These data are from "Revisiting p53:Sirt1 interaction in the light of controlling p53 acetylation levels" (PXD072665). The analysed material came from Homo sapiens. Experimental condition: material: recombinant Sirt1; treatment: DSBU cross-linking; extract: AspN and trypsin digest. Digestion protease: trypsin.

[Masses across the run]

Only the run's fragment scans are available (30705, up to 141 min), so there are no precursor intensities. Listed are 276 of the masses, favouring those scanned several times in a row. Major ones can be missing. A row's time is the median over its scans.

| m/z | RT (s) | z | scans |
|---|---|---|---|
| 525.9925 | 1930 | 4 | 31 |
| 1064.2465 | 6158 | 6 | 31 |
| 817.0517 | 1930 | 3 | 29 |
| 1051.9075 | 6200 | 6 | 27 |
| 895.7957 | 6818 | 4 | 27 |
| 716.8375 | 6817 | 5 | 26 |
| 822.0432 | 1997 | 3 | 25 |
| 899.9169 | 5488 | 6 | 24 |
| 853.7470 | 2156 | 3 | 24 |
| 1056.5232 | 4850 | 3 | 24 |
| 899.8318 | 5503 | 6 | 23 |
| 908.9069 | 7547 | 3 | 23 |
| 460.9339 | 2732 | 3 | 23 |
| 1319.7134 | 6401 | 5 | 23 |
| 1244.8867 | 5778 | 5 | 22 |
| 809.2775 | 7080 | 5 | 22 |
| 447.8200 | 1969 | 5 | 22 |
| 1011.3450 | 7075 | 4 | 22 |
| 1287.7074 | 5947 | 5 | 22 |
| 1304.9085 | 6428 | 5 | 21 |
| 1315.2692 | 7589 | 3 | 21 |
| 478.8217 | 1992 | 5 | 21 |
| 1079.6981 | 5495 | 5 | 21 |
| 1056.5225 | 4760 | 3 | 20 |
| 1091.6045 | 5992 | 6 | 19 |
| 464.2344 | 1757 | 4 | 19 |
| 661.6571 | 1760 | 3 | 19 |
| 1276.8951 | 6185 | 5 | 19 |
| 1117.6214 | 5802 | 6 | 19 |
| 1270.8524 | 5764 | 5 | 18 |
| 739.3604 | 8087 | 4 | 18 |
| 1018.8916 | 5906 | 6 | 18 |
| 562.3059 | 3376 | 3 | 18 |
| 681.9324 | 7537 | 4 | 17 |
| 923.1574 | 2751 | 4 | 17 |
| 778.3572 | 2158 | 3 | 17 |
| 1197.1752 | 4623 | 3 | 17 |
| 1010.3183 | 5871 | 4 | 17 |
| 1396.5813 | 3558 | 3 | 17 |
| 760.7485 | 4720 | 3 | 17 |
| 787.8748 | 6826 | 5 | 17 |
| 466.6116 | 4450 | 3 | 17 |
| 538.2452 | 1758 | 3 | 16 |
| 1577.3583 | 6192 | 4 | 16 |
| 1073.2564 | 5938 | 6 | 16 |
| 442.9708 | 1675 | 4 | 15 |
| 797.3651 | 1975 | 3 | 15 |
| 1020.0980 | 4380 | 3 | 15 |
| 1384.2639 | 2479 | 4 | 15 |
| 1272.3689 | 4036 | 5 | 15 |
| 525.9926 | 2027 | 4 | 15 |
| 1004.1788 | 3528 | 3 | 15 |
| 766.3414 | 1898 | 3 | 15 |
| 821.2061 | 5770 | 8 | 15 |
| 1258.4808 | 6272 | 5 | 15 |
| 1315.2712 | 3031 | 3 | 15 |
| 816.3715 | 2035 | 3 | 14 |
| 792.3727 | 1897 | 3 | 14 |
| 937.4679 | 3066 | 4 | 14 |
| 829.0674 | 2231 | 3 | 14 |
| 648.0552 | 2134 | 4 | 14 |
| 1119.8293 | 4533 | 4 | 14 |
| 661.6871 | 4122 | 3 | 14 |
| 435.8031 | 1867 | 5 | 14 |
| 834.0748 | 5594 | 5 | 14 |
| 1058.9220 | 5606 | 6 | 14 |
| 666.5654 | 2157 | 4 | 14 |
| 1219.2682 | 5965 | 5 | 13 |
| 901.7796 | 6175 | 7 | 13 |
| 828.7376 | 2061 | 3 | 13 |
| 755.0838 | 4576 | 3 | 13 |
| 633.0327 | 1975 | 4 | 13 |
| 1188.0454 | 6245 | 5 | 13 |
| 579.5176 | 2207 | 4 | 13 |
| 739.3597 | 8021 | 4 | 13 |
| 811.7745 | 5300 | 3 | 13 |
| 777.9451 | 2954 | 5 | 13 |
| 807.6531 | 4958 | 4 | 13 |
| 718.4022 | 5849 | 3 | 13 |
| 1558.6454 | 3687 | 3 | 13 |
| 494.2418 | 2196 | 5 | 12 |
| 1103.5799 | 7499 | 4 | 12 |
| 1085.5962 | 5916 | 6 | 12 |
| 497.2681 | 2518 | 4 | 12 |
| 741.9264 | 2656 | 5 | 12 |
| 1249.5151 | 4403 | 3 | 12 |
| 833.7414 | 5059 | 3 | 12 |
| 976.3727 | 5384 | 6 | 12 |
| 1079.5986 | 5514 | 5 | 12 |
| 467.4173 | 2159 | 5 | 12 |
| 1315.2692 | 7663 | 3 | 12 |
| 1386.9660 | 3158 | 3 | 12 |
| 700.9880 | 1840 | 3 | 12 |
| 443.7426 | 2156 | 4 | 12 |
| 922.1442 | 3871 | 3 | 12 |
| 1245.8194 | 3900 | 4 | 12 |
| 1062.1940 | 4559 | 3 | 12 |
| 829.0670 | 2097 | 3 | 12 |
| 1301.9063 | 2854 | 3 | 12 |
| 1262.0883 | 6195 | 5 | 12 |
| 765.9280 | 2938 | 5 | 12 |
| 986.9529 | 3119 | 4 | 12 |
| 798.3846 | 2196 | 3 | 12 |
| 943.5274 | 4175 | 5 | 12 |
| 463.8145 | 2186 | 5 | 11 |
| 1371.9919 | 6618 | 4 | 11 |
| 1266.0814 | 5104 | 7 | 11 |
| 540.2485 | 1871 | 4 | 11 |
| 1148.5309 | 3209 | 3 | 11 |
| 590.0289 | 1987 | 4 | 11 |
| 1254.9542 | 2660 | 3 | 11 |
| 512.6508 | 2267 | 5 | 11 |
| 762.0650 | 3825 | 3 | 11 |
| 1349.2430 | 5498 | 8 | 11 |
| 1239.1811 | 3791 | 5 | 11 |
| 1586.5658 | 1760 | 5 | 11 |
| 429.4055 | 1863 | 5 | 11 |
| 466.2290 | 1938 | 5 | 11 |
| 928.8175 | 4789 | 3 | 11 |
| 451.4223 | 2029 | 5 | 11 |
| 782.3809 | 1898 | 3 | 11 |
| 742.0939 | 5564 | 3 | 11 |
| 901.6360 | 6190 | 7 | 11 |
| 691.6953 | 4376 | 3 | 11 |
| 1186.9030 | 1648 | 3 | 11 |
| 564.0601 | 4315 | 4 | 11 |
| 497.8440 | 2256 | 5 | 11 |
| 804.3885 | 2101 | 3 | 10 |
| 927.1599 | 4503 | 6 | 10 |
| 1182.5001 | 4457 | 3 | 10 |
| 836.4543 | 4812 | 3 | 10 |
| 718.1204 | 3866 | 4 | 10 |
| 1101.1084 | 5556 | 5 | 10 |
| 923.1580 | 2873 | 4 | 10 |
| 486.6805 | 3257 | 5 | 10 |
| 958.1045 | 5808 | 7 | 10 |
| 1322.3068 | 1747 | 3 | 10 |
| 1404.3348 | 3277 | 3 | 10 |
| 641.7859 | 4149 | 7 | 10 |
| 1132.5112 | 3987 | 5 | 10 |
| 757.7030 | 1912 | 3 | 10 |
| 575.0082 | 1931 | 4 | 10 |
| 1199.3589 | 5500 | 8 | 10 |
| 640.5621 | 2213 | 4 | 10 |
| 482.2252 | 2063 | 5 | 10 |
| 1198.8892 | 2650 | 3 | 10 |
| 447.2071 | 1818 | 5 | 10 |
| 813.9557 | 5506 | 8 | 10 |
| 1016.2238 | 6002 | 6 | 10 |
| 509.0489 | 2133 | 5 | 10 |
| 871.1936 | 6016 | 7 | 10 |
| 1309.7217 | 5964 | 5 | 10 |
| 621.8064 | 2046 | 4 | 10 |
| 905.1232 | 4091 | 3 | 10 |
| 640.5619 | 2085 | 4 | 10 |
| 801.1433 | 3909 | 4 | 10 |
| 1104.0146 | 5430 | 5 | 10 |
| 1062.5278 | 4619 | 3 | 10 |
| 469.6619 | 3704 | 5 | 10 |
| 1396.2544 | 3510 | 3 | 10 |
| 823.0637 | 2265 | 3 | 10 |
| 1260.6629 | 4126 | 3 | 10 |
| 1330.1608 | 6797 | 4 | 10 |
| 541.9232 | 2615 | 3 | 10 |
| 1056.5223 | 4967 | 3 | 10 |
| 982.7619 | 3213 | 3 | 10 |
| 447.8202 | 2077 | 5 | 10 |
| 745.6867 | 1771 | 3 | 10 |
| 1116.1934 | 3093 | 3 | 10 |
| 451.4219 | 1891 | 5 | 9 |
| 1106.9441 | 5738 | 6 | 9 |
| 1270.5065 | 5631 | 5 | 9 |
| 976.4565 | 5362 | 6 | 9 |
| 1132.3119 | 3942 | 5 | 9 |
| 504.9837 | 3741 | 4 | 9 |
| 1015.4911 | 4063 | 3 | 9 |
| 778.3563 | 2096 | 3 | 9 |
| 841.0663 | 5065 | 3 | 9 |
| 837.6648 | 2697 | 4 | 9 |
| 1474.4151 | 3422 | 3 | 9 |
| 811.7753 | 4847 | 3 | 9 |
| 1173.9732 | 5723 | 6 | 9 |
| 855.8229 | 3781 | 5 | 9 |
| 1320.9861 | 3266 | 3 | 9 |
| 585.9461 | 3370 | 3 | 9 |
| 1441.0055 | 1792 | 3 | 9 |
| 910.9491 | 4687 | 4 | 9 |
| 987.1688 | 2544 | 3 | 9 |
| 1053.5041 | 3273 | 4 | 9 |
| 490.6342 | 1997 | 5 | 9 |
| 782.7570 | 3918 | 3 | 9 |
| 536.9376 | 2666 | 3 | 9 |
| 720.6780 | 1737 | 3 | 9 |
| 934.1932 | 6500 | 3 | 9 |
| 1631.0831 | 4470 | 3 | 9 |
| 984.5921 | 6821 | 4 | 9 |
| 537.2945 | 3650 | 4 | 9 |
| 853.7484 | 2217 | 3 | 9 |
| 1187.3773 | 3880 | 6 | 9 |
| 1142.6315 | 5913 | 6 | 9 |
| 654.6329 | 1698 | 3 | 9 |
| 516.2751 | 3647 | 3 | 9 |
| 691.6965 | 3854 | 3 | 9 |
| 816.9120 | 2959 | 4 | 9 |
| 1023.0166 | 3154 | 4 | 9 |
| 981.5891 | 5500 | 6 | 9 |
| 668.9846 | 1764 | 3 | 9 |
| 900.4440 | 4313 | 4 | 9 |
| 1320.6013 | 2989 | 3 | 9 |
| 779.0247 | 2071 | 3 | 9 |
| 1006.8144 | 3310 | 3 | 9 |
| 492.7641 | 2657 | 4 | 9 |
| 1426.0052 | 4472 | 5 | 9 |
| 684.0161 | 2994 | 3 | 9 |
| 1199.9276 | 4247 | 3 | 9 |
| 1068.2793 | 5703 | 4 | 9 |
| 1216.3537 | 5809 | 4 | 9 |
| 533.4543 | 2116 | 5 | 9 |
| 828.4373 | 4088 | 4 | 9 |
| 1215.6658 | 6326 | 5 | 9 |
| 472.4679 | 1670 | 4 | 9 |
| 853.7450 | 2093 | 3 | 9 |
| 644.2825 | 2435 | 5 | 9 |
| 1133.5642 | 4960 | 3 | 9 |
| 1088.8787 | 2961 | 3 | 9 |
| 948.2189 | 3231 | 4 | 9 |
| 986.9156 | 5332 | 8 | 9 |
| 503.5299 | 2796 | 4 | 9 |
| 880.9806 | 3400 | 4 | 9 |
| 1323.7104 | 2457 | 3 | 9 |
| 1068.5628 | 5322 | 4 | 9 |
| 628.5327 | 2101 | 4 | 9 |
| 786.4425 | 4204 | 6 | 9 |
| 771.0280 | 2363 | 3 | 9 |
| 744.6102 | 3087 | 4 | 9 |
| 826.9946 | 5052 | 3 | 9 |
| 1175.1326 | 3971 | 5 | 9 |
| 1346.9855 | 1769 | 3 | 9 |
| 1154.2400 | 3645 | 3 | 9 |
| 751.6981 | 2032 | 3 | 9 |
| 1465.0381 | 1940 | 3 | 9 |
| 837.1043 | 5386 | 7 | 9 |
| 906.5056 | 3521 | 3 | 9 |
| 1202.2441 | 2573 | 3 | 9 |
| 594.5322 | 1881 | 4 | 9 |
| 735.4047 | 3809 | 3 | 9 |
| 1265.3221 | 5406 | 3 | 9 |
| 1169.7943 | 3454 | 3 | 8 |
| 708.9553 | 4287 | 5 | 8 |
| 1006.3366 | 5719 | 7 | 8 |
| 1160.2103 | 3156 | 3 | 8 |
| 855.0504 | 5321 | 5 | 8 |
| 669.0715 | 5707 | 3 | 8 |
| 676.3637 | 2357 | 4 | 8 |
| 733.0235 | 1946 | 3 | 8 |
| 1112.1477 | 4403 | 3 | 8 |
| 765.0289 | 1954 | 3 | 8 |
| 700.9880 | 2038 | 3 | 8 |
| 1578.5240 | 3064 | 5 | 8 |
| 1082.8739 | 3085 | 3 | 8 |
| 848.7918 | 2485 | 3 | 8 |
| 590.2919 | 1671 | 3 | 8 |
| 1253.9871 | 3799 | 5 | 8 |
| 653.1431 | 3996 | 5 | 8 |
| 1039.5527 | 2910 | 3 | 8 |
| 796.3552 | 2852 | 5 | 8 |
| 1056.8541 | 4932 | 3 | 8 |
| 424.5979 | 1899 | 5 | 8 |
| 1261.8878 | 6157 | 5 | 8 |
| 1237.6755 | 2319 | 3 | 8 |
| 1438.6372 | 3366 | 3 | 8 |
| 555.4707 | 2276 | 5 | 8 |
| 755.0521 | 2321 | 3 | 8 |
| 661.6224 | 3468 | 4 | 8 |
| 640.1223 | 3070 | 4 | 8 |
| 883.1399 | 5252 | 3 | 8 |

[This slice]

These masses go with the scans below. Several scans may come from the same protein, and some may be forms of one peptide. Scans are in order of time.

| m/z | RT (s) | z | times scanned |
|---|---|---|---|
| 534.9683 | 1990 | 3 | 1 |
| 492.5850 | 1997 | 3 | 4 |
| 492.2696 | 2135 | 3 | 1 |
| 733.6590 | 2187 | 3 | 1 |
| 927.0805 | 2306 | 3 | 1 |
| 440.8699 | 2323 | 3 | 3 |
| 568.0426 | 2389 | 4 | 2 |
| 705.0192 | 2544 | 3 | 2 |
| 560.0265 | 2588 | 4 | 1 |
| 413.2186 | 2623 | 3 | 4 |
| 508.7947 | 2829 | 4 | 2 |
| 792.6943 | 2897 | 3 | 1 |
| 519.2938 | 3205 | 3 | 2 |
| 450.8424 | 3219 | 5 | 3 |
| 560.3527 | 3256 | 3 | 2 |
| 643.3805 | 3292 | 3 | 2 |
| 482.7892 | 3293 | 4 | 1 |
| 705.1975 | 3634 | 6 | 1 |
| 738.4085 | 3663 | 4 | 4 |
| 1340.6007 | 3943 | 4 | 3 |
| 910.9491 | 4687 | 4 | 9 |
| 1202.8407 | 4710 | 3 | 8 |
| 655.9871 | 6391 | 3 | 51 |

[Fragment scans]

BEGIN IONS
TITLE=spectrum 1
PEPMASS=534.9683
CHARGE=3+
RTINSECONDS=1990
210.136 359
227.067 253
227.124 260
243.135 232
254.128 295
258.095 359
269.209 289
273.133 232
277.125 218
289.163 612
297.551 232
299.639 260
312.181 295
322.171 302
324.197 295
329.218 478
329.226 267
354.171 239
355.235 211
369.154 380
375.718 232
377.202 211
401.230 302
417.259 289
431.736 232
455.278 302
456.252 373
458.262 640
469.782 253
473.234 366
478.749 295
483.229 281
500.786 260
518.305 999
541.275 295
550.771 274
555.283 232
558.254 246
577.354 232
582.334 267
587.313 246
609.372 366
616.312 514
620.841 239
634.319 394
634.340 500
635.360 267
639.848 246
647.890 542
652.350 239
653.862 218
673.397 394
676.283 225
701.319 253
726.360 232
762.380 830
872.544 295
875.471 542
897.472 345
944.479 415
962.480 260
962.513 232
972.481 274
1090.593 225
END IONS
Peptide: KAALEKSLEDTKNR, probability 99%
Protein: Keratin, type I cytoskeletal 9 (KRT9, P35527) (or a close relative), a common contaminant
Peak labels: 518.305 y4, 762.380 y6, 458.262 internal LEKS, 289.163 y2, 875.471 y7, 616.312 y5-NH3, 329.218 internal KSL, 944.479 y8-H2O, 473.234 y8-NH3^2+, 417.259 y3, 962.480 y8, 1090.593 y9

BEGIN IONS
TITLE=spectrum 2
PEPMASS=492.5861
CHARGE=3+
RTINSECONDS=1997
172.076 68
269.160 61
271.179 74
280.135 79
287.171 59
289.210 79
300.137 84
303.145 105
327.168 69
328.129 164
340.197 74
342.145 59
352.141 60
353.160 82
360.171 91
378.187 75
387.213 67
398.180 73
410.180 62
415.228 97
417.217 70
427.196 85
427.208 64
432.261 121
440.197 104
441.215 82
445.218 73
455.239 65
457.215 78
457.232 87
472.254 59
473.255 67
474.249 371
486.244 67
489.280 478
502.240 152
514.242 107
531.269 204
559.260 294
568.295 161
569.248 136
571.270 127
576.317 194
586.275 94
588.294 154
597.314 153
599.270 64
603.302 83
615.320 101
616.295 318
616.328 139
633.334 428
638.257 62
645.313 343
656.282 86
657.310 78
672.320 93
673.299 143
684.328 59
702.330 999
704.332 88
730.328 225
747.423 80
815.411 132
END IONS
Peptide: no reliable match

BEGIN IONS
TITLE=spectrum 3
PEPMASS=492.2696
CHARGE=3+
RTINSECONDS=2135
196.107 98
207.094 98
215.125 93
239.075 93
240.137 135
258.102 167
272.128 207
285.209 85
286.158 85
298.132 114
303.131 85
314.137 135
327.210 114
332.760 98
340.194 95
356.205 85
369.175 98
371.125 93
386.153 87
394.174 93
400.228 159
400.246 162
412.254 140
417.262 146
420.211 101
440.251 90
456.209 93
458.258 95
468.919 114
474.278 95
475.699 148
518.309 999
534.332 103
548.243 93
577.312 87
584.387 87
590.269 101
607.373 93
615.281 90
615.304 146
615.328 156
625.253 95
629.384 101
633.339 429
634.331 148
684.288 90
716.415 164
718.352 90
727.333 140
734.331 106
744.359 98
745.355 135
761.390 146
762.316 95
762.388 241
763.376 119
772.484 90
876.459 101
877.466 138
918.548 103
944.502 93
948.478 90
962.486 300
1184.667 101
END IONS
Relative to scan 1, this peptide measures about 128.10 Da lighter. Shared peaks include scan 1's y3, y4, y6 and y8.
Peptide: AALEKSLEDTKNR, probability 90%
Protein: Keratin, type I cytoskeletal 9 (KRT9, P35527) (or a close relative), a common contaminant
Peak labels: 518.309 y4, 633.339 y5, 962.486 y8, 762.388 y6, 400.228 y3-NH3, 615.328 y5-H2O, 417.262 y3, 745.355 y6-NH3, 744.359 y6-H2O, 944.502 y8-H2O

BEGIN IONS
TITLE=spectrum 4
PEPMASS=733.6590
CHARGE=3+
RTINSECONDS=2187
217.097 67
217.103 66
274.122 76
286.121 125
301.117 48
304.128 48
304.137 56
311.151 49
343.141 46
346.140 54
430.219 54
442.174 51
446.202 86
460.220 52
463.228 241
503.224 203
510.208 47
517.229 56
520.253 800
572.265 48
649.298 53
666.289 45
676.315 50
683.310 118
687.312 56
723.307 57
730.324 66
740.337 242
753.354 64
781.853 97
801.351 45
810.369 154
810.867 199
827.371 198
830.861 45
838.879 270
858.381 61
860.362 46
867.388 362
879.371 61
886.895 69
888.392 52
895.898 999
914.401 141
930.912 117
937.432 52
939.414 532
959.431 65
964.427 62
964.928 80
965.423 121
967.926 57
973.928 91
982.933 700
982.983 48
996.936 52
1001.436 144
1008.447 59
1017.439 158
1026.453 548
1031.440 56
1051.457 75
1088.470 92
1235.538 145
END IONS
Peptide: FSSSGGGGGGGRFSSSSGYGGGSSR, probability 99%
Protein: Keratin, type I cytoskeletal 9 (KRT9, P35527) (or a close relative), a common contaminant
Peak labels: 895.898 y21^2+, 520.253 y6, 982.933 y23^2+, 1026.453 y24^2+, 939.414 y22^2+, 867.388 y20^2+, 838.879 y19^2+, 740.337 y8, 463.228 y5, 503.224 y6-NH3, 810.867 y18^2+ isotope, 827.371 y9, 1017.439 y24-H2O^2+, 810.369 y18^2+, 1235.538 y13, 1001.436 y11, 914.401 y10, 683.310 y7, 930.912 y22-NH3^2+, 781.853 y17^2+, 1088.470 y12, 973.928 y23-H2O^2+, 446.202 y5-NH3, 886.895 y21-H2O^2+, 217.097 b2-H2O, 730.324 b17^2+, 753.354 y16^2+, 964.427 b12, 858.381 y20-H2O^2+, 723.307 y8-NH3, 687.312 y14-H2O^2+, 888.392 b21-H2O^2+, 304.128 b3-H2O, 860.362 b20-NH3^2+, 666.289 y7-NH3, 801.351 y18-H2O^2+

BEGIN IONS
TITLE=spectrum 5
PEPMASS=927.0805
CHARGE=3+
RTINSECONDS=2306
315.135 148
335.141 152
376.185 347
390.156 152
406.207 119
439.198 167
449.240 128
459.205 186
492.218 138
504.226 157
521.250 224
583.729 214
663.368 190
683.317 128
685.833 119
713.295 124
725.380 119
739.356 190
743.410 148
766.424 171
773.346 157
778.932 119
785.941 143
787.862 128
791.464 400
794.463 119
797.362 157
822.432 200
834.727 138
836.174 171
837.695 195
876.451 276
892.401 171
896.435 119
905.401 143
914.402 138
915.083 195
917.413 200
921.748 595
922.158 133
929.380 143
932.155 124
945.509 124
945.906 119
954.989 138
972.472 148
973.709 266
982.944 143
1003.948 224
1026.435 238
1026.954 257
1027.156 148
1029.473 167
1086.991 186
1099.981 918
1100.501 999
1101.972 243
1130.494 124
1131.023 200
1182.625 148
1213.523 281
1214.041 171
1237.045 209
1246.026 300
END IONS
Against scan 4, this peptide measures about 580.26 Da heavier. Recurring here: that scan's y7, y10, y23^2+ and y24^2+.
Peptide: SSYSRFSSSGGGGGGGRFSSSSGYGGGSSR, probability 60%
Protein: Keratin, type I cytoskeletal 9 (KRT9, P35527) (or a close relative), a common contaminant, if the peptide is right
Peak labels: 1099.981 y25^2+, 1026.435 y24^2+, 773.346 y17-NH3^2+, 797.362 b7-H2O, 982.944 y23^2+, 492.218 y11-H2O^2+, 914.402 y10, 683.317 y7, 1130.494 b24^2+, 406.207 y4

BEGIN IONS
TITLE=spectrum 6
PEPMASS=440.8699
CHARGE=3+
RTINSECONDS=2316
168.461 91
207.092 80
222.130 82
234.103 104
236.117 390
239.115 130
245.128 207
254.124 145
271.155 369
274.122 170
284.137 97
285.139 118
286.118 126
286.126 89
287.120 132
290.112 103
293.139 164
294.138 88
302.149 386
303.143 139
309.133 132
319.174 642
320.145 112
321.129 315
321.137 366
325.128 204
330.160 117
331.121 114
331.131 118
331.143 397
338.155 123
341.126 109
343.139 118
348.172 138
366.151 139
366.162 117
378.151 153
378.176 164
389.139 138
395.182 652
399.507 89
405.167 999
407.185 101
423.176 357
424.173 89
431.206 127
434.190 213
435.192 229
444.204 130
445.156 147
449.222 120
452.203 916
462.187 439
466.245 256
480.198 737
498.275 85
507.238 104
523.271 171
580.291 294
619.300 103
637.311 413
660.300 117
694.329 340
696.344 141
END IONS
Peptide: HGGGGGGFGGGGFGSR, probability 99%
Protein: Keratin, type II cytoskeletal 2 epidermal (KRT2, P35908) (or a close relative), a common contaminant
Peak labels: 405.167 b6-H2O, 452.203 a7, 480.198 b7, 395.182 a6, 319.174 y3, 462.187 b7-H2O, 637.311 y7, 302.149 y3-NH3, 423.176 b6, 694.329 y8, 580.291 y6, 466.245 y4, 435.192 parent-NH3^3+, 245.128 y2-NH3, 523.271 y5, 366.151 b5, 309.133 b4, 449.222 y4-NH3, 234.103 b3-H2O, 619.300 y7-H2O

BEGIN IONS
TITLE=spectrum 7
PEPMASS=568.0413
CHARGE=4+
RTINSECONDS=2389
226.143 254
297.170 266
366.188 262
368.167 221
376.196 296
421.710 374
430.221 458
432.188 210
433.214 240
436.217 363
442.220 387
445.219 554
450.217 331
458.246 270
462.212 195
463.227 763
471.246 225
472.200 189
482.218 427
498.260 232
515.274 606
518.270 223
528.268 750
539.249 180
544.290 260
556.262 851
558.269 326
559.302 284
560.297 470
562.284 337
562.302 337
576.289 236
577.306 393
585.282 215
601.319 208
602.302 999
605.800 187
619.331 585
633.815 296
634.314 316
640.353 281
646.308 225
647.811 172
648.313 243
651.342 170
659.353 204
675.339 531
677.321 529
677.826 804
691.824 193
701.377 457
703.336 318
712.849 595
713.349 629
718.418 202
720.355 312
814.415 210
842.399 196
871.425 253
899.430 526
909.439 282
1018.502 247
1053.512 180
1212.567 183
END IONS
Peptide: GRGGGGGGFRGFSSGSAVVSGGSRR, probability 90%
Protein: Keratin, type II cytoskeletal 2 epidermal (KRT2, P35908) (or a close relative), a common contaminant
Peak labels: 602.302 y6-NH3, 556.262 b8, 528.268 a8, 515.274 y5-NH3, 619.331 y6, 675.339 a9, 899.430 b11-NH3, 560.297 y12^2+, 430.221 b10^2+, 701.377 y7-NH3, 482.218 b7-NH3, 442.220 b6, 421.710 b10-NH3^2+, 450.217 b11-NH3^2+, 703.336 b9, 458.246 y4-NH3, 648.313 b15^2+ isotope, 368.167 b5-NH3, 601.319 y6-H2O, 842.399 b10-NH3, 647.811 b15^2+

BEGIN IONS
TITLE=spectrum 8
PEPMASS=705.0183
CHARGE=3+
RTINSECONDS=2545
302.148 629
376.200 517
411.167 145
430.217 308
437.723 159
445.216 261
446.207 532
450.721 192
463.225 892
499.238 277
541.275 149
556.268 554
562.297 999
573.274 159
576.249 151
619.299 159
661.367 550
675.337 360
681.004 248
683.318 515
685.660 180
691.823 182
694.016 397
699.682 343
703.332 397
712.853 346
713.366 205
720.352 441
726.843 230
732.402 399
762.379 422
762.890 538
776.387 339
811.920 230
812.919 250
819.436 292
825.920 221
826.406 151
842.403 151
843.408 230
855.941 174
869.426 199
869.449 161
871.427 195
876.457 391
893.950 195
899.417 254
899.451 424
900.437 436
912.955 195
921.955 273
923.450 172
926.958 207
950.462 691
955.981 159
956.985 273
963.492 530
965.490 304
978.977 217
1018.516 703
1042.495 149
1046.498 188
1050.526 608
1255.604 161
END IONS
Against scan 7, this peptide measures about 156.10 Da lighter. The peaks in common include scan 7's b8, b9 and b10^2+. Shifted by that mass: scan 7's y6 to 463.225 (y5 here).
Peptide: GRGGGGGGFRGFSSGSAVVSGGSR, probability 99%
Protein: Keratin, type II cytoskeletal 2 epidermal (KRT2, P35908) (or a close relative), a common contaminant
Peak labels: 562.297 y6, 463.225 y5, 950.462 y22^2+, 302.148 y3-NH3, 1050.526 y12, 556.268 b8, 661.367 y7, 446.207 y5-NH3, 963.492 y11, 376.200 y4, 732.402 y8, 703.332 b9, 876.457 y10, 675.337 a9, 776.387 b18^2+, 430.217 b10^2+, 819.436 y9, 499.238 b7, 921.955 y21^2+, 445.216 y5-H2O, 899.417 b11-NH3, 726.843 b17^2+, 825.920 b19^2+, 869.426 b20^2+, 912.955 y21-H2O^2+, 1046.498 b12-NH3, 619.299 b14^2+, 842.403 b10-NH3

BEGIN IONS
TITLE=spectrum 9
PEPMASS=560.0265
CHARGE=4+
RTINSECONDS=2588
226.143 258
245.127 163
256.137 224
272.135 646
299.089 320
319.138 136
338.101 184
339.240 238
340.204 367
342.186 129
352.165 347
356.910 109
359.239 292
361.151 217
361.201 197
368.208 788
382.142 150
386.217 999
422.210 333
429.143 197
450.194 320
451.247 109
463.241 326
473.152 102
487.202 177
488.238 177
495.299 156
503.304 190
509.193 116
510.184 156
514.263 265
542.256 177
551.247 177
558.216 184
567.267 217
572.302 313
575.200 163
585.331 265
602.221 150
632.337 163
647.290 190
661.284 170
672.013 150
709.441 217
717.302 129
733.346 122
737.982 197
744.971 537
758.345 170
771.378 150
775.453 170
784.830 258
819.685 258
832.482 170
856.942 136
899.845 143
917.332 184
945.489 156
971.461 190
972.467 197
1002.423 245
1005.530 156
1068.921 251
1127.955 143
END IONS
Peptide: not identified

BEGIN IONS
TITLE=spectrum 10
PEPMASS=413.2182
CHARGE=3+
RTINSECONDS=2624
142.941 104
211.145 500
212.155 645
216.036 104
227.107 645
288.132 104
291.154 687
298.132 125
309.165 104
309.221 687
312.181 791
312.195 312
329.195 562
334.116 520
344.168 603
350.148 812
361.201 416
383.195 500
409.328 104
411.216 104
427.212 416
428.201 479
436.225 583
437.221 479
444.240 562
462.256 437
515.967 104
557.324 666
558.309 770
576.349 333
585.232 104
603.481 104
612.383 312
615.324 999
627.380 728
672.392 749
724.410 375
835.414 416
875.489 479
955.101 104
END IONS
Peptide: not identified

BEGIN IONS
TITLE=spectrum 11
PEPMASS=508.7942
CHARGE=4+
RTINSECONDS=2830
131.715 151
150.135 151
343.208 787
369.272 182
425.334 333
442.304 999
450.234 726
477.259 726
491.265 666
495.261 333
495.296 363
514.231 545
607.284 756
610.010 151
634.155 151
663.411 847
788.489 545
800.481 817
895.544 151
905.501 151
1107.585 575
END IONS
Peptide: QRPTRPPRQDKPPRFR, probability 60%
Protein: Protein PRRC2C (PRRC2C, Q9Y520), if the peptide is right
Peak labels: 800.481 y6, 495.296 b8^2+

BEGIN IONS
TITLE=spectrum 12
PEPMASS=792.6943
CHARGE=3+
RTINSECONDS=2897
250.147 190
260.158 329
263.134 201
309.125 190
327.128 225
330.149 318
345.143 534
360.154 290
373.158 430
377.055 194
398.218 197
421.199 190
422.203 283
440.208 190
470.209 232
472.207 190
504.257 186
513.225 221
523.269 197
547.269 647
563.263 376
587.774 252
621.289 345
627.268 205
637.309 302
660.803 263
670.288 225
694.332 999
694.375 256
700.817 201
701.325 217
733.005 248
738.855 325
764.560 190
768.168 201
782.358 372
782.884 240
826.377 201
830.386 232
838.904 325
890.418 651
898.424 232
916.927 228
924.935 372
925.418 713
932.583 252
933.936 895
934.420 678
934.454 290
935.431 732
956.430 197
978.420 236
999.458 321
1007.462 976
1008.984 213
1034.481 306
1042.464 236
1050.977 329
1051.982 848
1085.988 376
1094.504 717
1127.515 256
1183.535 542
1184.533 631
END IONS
Against scan 6, the neutral mass is about 1055.47 Da heavier. Shared peaks include that scan's y5, y7 and y8.
Peptide: STSSFSCLSRHGGGGGGFGGGGFGSR, probability 99%
Protein: Keratin, type II cytoskeletal 2 epidermal (KRT2, P35908) (or a close relative), a common contaminant
Peak labels: 694.332 y8, 1007.462 y22^2+, 933.936 y21^2+, 1094.504 y24^2+, 925.418 y21-NH3^2+, 890.418 y20^2+, 1184.533 y15 isotope, 1183.535 y15, 345.143 b4-H2O, 563.263 y6-NH3, 1085.988 y24-NH3^2+, 782.358 y18^2+, 924.935 y21-H2O^2+, 1050.977 y23^2+, 738.855 y17^2+, 838.904 y19^2+, 637.309 y7, 660.803 y16^2+, 1042.464 y23-NH3^2+, 830.386 y19-NH3^2+, 898.424 y10, 523.269 y5, 421.199 y9^2+

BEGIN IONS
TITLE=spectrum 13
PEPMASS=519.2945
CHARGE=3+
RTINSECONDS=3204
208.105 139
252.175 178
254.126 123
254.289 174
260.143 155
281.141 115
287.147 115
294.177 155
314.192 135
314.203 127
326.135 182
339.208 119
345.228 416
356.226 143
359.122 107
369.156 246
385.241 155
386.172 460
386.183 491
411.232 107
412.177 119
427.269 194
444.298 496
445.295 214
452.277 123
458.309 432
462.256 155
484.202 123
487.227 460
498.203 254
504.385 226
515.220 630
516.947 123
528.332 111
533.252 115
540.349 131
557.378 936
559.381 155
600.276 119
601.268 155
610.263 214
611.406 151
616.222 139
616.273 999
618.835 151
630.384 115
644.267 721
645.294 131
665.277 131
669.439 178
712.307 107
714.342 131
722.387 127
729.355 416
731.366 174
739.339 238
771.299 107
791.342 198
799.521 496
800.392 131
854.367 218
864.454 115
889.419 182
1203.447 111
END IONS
Peptide: not identified

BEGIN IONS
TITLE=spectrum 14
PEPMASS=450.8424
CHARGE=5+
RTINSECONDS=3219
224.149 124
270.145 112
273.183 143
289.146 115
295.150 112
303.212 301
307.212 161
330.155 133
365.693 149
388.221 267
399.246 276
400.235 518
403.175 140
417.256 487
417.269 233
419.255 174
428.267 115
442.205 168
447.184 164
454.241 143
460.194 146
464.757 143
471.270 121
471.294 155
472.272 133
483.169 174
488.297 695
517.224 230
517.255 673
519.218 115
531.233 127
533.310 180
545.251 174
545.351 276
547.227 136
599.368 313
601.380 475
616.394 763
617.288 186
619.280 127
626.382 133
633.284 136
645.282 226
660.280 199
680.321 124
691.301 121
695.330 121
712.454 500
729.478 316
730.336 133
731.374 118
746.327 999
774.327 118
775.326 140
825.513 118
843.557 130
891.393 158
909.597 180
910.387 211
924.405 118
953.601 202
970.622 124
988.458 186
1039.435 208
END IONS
Peptide: TLNDMRQEYEQLIAKNRK, probability 90%
Protein: Keratin, type I cytoskeletal 9 (KRT9, P35527) (or a close relative), a common contaminant
Peak labels: 616.394 y5, 400.235 y3-NH3, 712.454 y6-NH3, 417.256 y3, 729.478 y6, 599.368 y5-NH3, 303.212 y2, 399.246 y3-H2O, 545.351 y4, 517.224 internal NDMR, 953.601 y8-NH3, 988.458 b8, 545.251 internal MRQE, 273.183 y4^2+, 970.622 y8

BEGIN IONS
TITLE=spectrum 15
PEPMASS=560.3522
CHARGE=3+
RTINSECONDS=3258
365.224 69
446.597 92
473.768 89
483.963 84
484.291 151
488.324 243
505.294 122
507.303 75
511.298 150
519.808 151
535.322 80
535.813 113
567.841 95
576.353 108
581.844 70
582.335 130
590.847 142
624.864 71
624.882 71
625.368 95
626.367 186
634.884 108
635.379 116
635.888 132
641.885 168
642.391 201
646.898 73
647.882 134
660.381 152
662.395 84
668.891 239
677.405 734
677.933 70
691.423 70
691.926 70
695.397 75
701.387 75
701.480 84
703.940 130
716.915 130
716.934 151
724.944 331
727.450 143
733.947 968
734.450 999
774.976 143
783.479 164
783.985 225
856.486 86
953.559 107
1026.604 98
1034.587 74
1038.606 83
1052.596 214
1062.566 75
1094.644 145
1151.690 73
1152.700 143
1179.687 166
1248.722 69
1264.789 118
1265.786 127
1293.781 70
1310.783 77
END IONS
Peptide: unassigned

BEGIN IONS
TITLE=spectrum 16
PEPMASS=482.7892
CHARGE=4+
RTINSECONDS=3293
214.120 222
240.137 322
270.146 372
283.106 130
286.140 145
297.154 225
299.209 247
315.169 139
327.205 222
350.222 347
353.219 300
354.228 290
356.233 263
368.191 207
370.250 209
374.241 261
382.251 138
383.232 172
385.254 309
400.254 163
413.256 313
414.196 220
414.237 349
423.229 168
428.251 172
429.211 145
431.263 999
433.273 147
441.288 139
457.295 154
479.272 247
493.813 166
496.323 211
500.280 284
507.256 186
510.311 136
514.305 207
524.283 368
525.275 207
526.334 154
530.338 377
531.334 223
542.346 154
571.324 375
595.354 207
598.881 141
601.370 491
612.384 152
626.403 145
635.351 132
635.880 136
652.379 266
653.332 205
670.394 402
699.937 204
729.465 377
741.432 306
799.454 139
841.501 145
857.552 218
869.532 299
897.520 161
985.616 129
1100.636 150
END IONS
Peptide: SSLLEKGLDGAKKAVGGLGK, probability 99%
Protein: Dermcidin (DCD, P81605), a common contaminant
Peak labels: 431.263 y5, 601.370 y7, 530.338 y6, 729.465 y8, 270.146 b3-H2O, 414.237 y5-NH3, 385.254 internal GAKK, 356.233 y4-H2O, 374.241 y4, 299.209 y3-H2O, 214.120 internal VGG, 327.205 internal VGGL, 857.552 y9, 699.937 y15^2+, 383.232 b4-H2O, 428.251 internal LEKG, 1100.636 y12, 286.140 internal GLD, 315.169 internal EKG, 635.880 y14^2+, 985.616 y11

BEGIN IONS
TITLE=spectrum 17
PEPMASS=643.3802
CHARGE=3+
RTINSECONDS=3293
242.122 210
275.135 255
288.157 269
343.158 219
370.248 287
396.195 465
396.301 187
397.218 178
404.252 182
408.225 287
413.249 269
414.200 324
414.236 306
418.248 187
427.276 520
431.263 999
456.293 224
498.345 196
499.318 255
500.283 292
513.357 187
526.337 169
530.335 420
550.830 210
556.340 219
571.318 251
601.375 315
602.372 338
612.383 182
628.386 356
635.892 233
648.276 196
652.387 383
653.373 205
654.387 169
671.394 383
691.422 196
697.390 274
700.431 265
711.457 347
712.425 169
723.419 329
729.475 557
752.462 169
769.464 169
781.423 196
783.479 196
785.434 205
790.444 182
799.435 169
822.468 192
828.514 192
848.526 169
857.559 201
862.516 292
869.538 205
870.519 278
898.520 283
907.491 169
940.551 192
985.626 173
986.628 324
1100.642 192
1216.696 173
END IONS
The same neutral mass as scan 16, in a different charge state and at about the same time. The peaks in common include that scan's y5, y6, y7, y8, y9, y11, y12 and y14^2+.
Peptide: SSLLEKGLDGAKKAVGGLGK, probability 90%
Protein: Dermcidin (DCD, P81605), a common contaminant
Peak labels: 431.263 y5, 729.475 y8, 530.335 y6, 601.375 y7, 414.236 y5-NH3, 697.390 b7-H2O, 288.157 b3, 635.892 y14^2+, 456.293 y10-NH3^2+, 550.830 y12^2+, 857.559 y9, 691.422 y15-NH3^2+, 1100.642 y12, 985.626 y11, 712.425 y8-NH3

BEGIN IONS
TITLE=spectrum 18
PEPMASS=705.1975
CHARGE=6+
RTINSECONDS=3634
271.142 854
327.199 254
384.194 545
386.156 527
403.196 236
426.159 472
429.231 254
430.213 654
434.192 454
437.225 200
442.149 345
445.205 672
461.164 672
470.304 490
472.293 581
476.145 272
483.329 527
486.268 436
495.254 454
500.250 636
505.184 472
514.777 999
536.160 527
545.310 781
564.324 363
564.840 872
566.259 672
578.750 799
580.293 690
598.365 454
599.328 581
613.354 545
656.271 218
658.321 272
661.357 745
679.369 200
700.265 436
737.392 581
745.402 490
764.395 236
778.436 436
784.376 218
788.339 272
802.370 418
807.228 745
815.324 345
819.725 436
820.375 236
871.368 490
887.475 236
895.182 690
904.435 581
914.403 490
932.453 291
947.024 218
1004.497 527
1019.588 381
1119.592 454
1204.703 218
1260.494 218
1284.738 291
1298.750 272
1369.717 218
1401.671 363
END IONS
Peptide: unknown

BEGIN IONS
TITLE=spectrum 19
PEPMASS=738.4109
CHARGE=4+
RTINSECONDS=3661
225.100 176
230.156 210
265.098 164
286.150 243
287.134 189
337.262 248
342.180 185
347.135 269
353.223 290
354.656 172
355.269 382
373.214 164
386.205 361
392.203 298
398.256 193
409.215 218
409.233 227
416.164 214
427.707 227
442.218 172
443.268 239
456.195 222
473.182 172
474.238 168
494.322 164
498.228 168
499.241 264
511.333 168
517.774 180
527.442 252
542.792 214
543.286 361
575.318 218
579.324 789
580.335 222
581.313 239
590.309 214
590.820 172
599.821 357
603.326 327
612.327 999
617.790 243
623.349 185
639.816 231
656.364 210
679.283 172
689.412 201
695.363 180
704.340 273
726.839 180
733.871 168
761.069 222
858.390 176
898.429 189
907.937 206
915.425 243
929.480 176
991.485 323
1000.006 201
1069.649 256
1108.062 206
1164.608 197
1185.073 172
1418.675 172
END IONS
Peptide: not identified

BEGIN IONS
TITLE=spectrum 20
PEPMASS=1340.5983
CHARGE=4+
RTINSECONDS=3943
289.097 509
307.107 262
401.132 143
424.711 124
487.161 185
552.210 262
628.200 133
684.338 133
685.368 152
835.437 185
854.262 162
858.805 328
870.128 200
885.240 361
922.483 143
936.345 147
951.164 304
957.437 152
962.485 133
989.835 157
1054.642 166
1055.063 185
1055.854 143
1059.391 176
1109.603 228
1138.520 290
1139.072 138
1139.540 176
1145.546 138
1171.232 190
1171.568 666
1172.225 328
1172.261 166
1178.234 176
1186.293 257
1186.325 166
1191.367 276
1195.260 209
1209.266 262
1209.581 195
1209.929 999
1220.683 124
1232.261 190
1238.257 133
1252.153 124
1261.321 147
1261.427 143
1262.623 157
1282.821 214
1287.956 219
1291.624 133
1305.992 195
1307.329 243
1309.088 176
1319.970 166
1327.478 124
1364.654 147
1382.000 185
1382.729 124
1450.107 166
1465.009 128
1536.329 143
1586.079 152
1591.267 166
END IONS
Peptide: no reliable match

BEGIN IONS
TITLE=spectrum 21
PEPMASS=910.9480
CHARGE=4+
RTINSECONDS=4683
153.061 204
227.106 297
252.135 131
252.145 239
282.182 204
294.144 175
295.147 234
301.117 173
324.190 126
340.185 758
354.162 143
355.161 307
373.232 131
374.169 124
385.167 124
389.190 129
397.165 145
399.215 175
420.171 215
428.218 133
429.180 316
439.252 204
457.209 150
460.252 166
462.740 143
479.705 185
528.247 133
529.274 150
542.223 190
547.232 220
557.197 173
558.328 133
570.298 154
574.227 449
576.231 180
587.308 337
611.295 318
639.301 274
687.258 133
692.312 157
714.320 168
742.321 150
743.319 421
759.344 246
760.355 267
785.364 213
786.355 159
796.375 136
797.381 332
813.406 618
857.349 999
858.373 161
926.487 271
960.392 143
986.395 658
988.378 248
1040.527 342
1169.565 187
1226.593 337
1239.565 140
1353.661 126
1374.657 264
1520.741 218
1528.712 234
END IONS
Peptide: MEPATAPRPDMAPELTPEEEQATKQFLEEINK, probability 60%
Protein: Tyrosine-protein phosphatase non-receptor type 9 (PTPN9, P43378), if the peptide is right
Peak labels: 429.180 b4, 252.145 y4^2+, 1520.741 y26^2+

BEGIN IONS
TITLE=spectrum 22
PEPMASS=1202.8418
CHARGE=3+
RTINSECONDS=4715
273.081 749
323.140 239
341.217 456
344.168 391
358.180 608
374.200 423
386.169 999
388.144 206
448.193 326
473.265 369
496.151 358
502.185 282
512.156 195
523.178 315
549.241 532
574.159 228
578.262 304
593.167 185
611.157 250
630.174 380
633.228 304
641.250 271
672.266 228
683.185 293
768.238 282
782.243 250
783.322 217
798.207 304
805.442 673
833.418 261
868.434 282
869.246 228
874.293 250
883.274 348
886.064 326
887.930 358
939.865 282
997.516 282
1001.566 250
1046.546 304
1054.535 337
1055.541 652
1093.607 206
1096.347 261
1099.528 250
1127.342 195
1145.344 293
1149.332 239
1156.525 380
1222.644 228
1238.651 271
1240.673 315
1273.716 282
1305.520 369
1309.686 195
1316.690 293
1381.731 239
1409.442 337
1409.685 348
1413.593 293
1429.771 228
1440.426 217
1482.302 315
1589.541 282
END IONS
Peptide: unidentified

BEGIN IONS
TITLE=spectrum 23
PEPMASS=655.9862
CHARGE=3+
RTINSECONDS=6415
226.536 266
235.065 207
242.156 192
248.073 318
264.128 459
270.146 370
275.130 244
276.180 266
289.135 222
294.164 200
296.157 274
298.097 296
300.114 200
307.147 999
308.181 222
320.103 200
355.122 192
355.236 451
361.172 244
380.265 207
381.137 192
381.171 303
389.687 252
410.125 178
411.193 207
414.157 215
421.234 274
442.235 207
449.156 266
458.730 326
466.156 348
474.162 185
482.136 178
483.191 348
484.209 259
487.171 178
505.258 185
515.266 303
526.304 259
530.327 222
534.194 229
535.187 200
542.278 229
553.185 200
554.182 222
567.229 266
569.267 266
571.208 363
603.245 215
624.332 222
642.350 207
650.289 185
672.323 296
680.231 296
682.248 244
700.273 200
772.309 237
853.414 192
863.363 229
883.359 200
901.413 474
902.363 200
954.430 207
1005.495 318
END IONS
Peptide: QAKMWRDLEQLMEC(+57.02)K, probability 35%
Protein: Intraflagellar transport protein 81 homolog (IFT81, Q8WYA0), if the peptide is right
Peak labels: 307.147 y2, 901.413 b14-H2O^2+, 458.730 b7^2+, 515.266 b8^2+, 567.229 y4, 289.135 y2-H2O

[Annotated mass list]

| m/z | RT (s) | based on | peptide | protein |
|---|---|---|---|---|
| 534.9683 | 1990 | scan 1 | KAALEKSLEDTKNR | KRT9 (or a close relative), a contaminant |
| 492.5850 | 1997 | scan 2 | unknown | - |
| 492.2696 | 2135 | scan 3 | AALEKSLEDTKNR | KRT9 (or a close relative), a contaminant |
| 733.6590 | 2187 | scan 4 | FSSSGGGGGGGRFSSSSGYGGGSSR | KRT9 (or a close relative), a contaminant |
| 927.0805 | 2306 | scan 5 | SSYSRFSSSGGGGGGGRFSSSSGYGGGSSR (uncertain) | KRT9 (or a close relative), a contaminant, if the peptide is right |
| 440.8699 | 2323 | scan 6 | HGGGGGGFGGGGFGSR | KRT2 (or a close relative), a contaminant |
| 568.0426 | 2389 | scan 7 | GRGGGGGGFRGFSSGSAVVSGGSRR | KRT2 (or a close relative), a contaminant |
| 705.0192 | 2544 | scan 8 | GRGGGGGGFRGFSSGSAVVSGGSR | KRT2 (or a close relative), a contaminant |
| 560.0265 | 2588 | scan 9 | unknown | - |
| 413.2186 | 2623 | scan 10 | unknown | - |
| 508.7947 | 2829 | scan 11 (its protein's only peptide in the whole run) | QRPTRPPRQDKPPRFR (uncertain) | PRRC2C, if the peptide is right (rests on one peptide) |
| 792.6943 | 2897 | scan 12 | STSSFSCLSRHGGGGGGFGGGGFGSR | KRT2 (or a close relative), a contaminant |
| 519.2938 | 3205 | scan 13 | unknown | - |
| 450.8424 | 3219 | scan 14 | TLNDMRQEYEQLIAKNRK | KRT9 (or a close relative), a contaminant |
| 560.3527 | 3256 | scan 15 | unknown | - |
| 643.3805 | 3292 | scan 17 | SSLLEKGLDGAKKAVGGLGK | DCD, a contaminant |
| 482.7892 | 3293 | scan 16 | SSLLEKGLDGAKKAVGGLGK | DCD, a contaminant |
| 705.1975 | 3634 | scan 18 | unknown | - |
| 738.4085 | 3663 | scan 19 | unknown | - |
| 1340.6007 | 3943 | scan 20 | unknown | - |
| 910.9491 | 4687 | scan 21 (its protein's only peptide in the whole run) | MEPATAPRPDMAPELTPEEEQATKQFLEEINK (uncertain) | PTPN9, if the peptide is right (rests on one peptide) |
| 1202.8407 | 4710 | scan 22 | unknown | - |
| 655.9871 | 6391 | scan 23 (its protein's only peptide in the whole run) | QAKMWRDLEQLMEC(+57.02)K (only a guess) | IFT81, if the peptide is right (rests on one peptide) |

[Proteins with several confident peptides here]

- Scans 1, 3, 4 and 14: 4 peptides of Keratin, type I cytoskeletal 9 (KRT9, P35527), a common contaminant. These scans cover residues 35-59, 322-339 and 391-404 of its 623 residues. Scan 5 may belong here too.
- Scans 6, 7, 8 and 12: 4 peptides of Keratin, type II cytoskeletal 2 epidermal (KRT2, P35908), a common contaminant. These scans cover residues 11-61 of its 639 residues.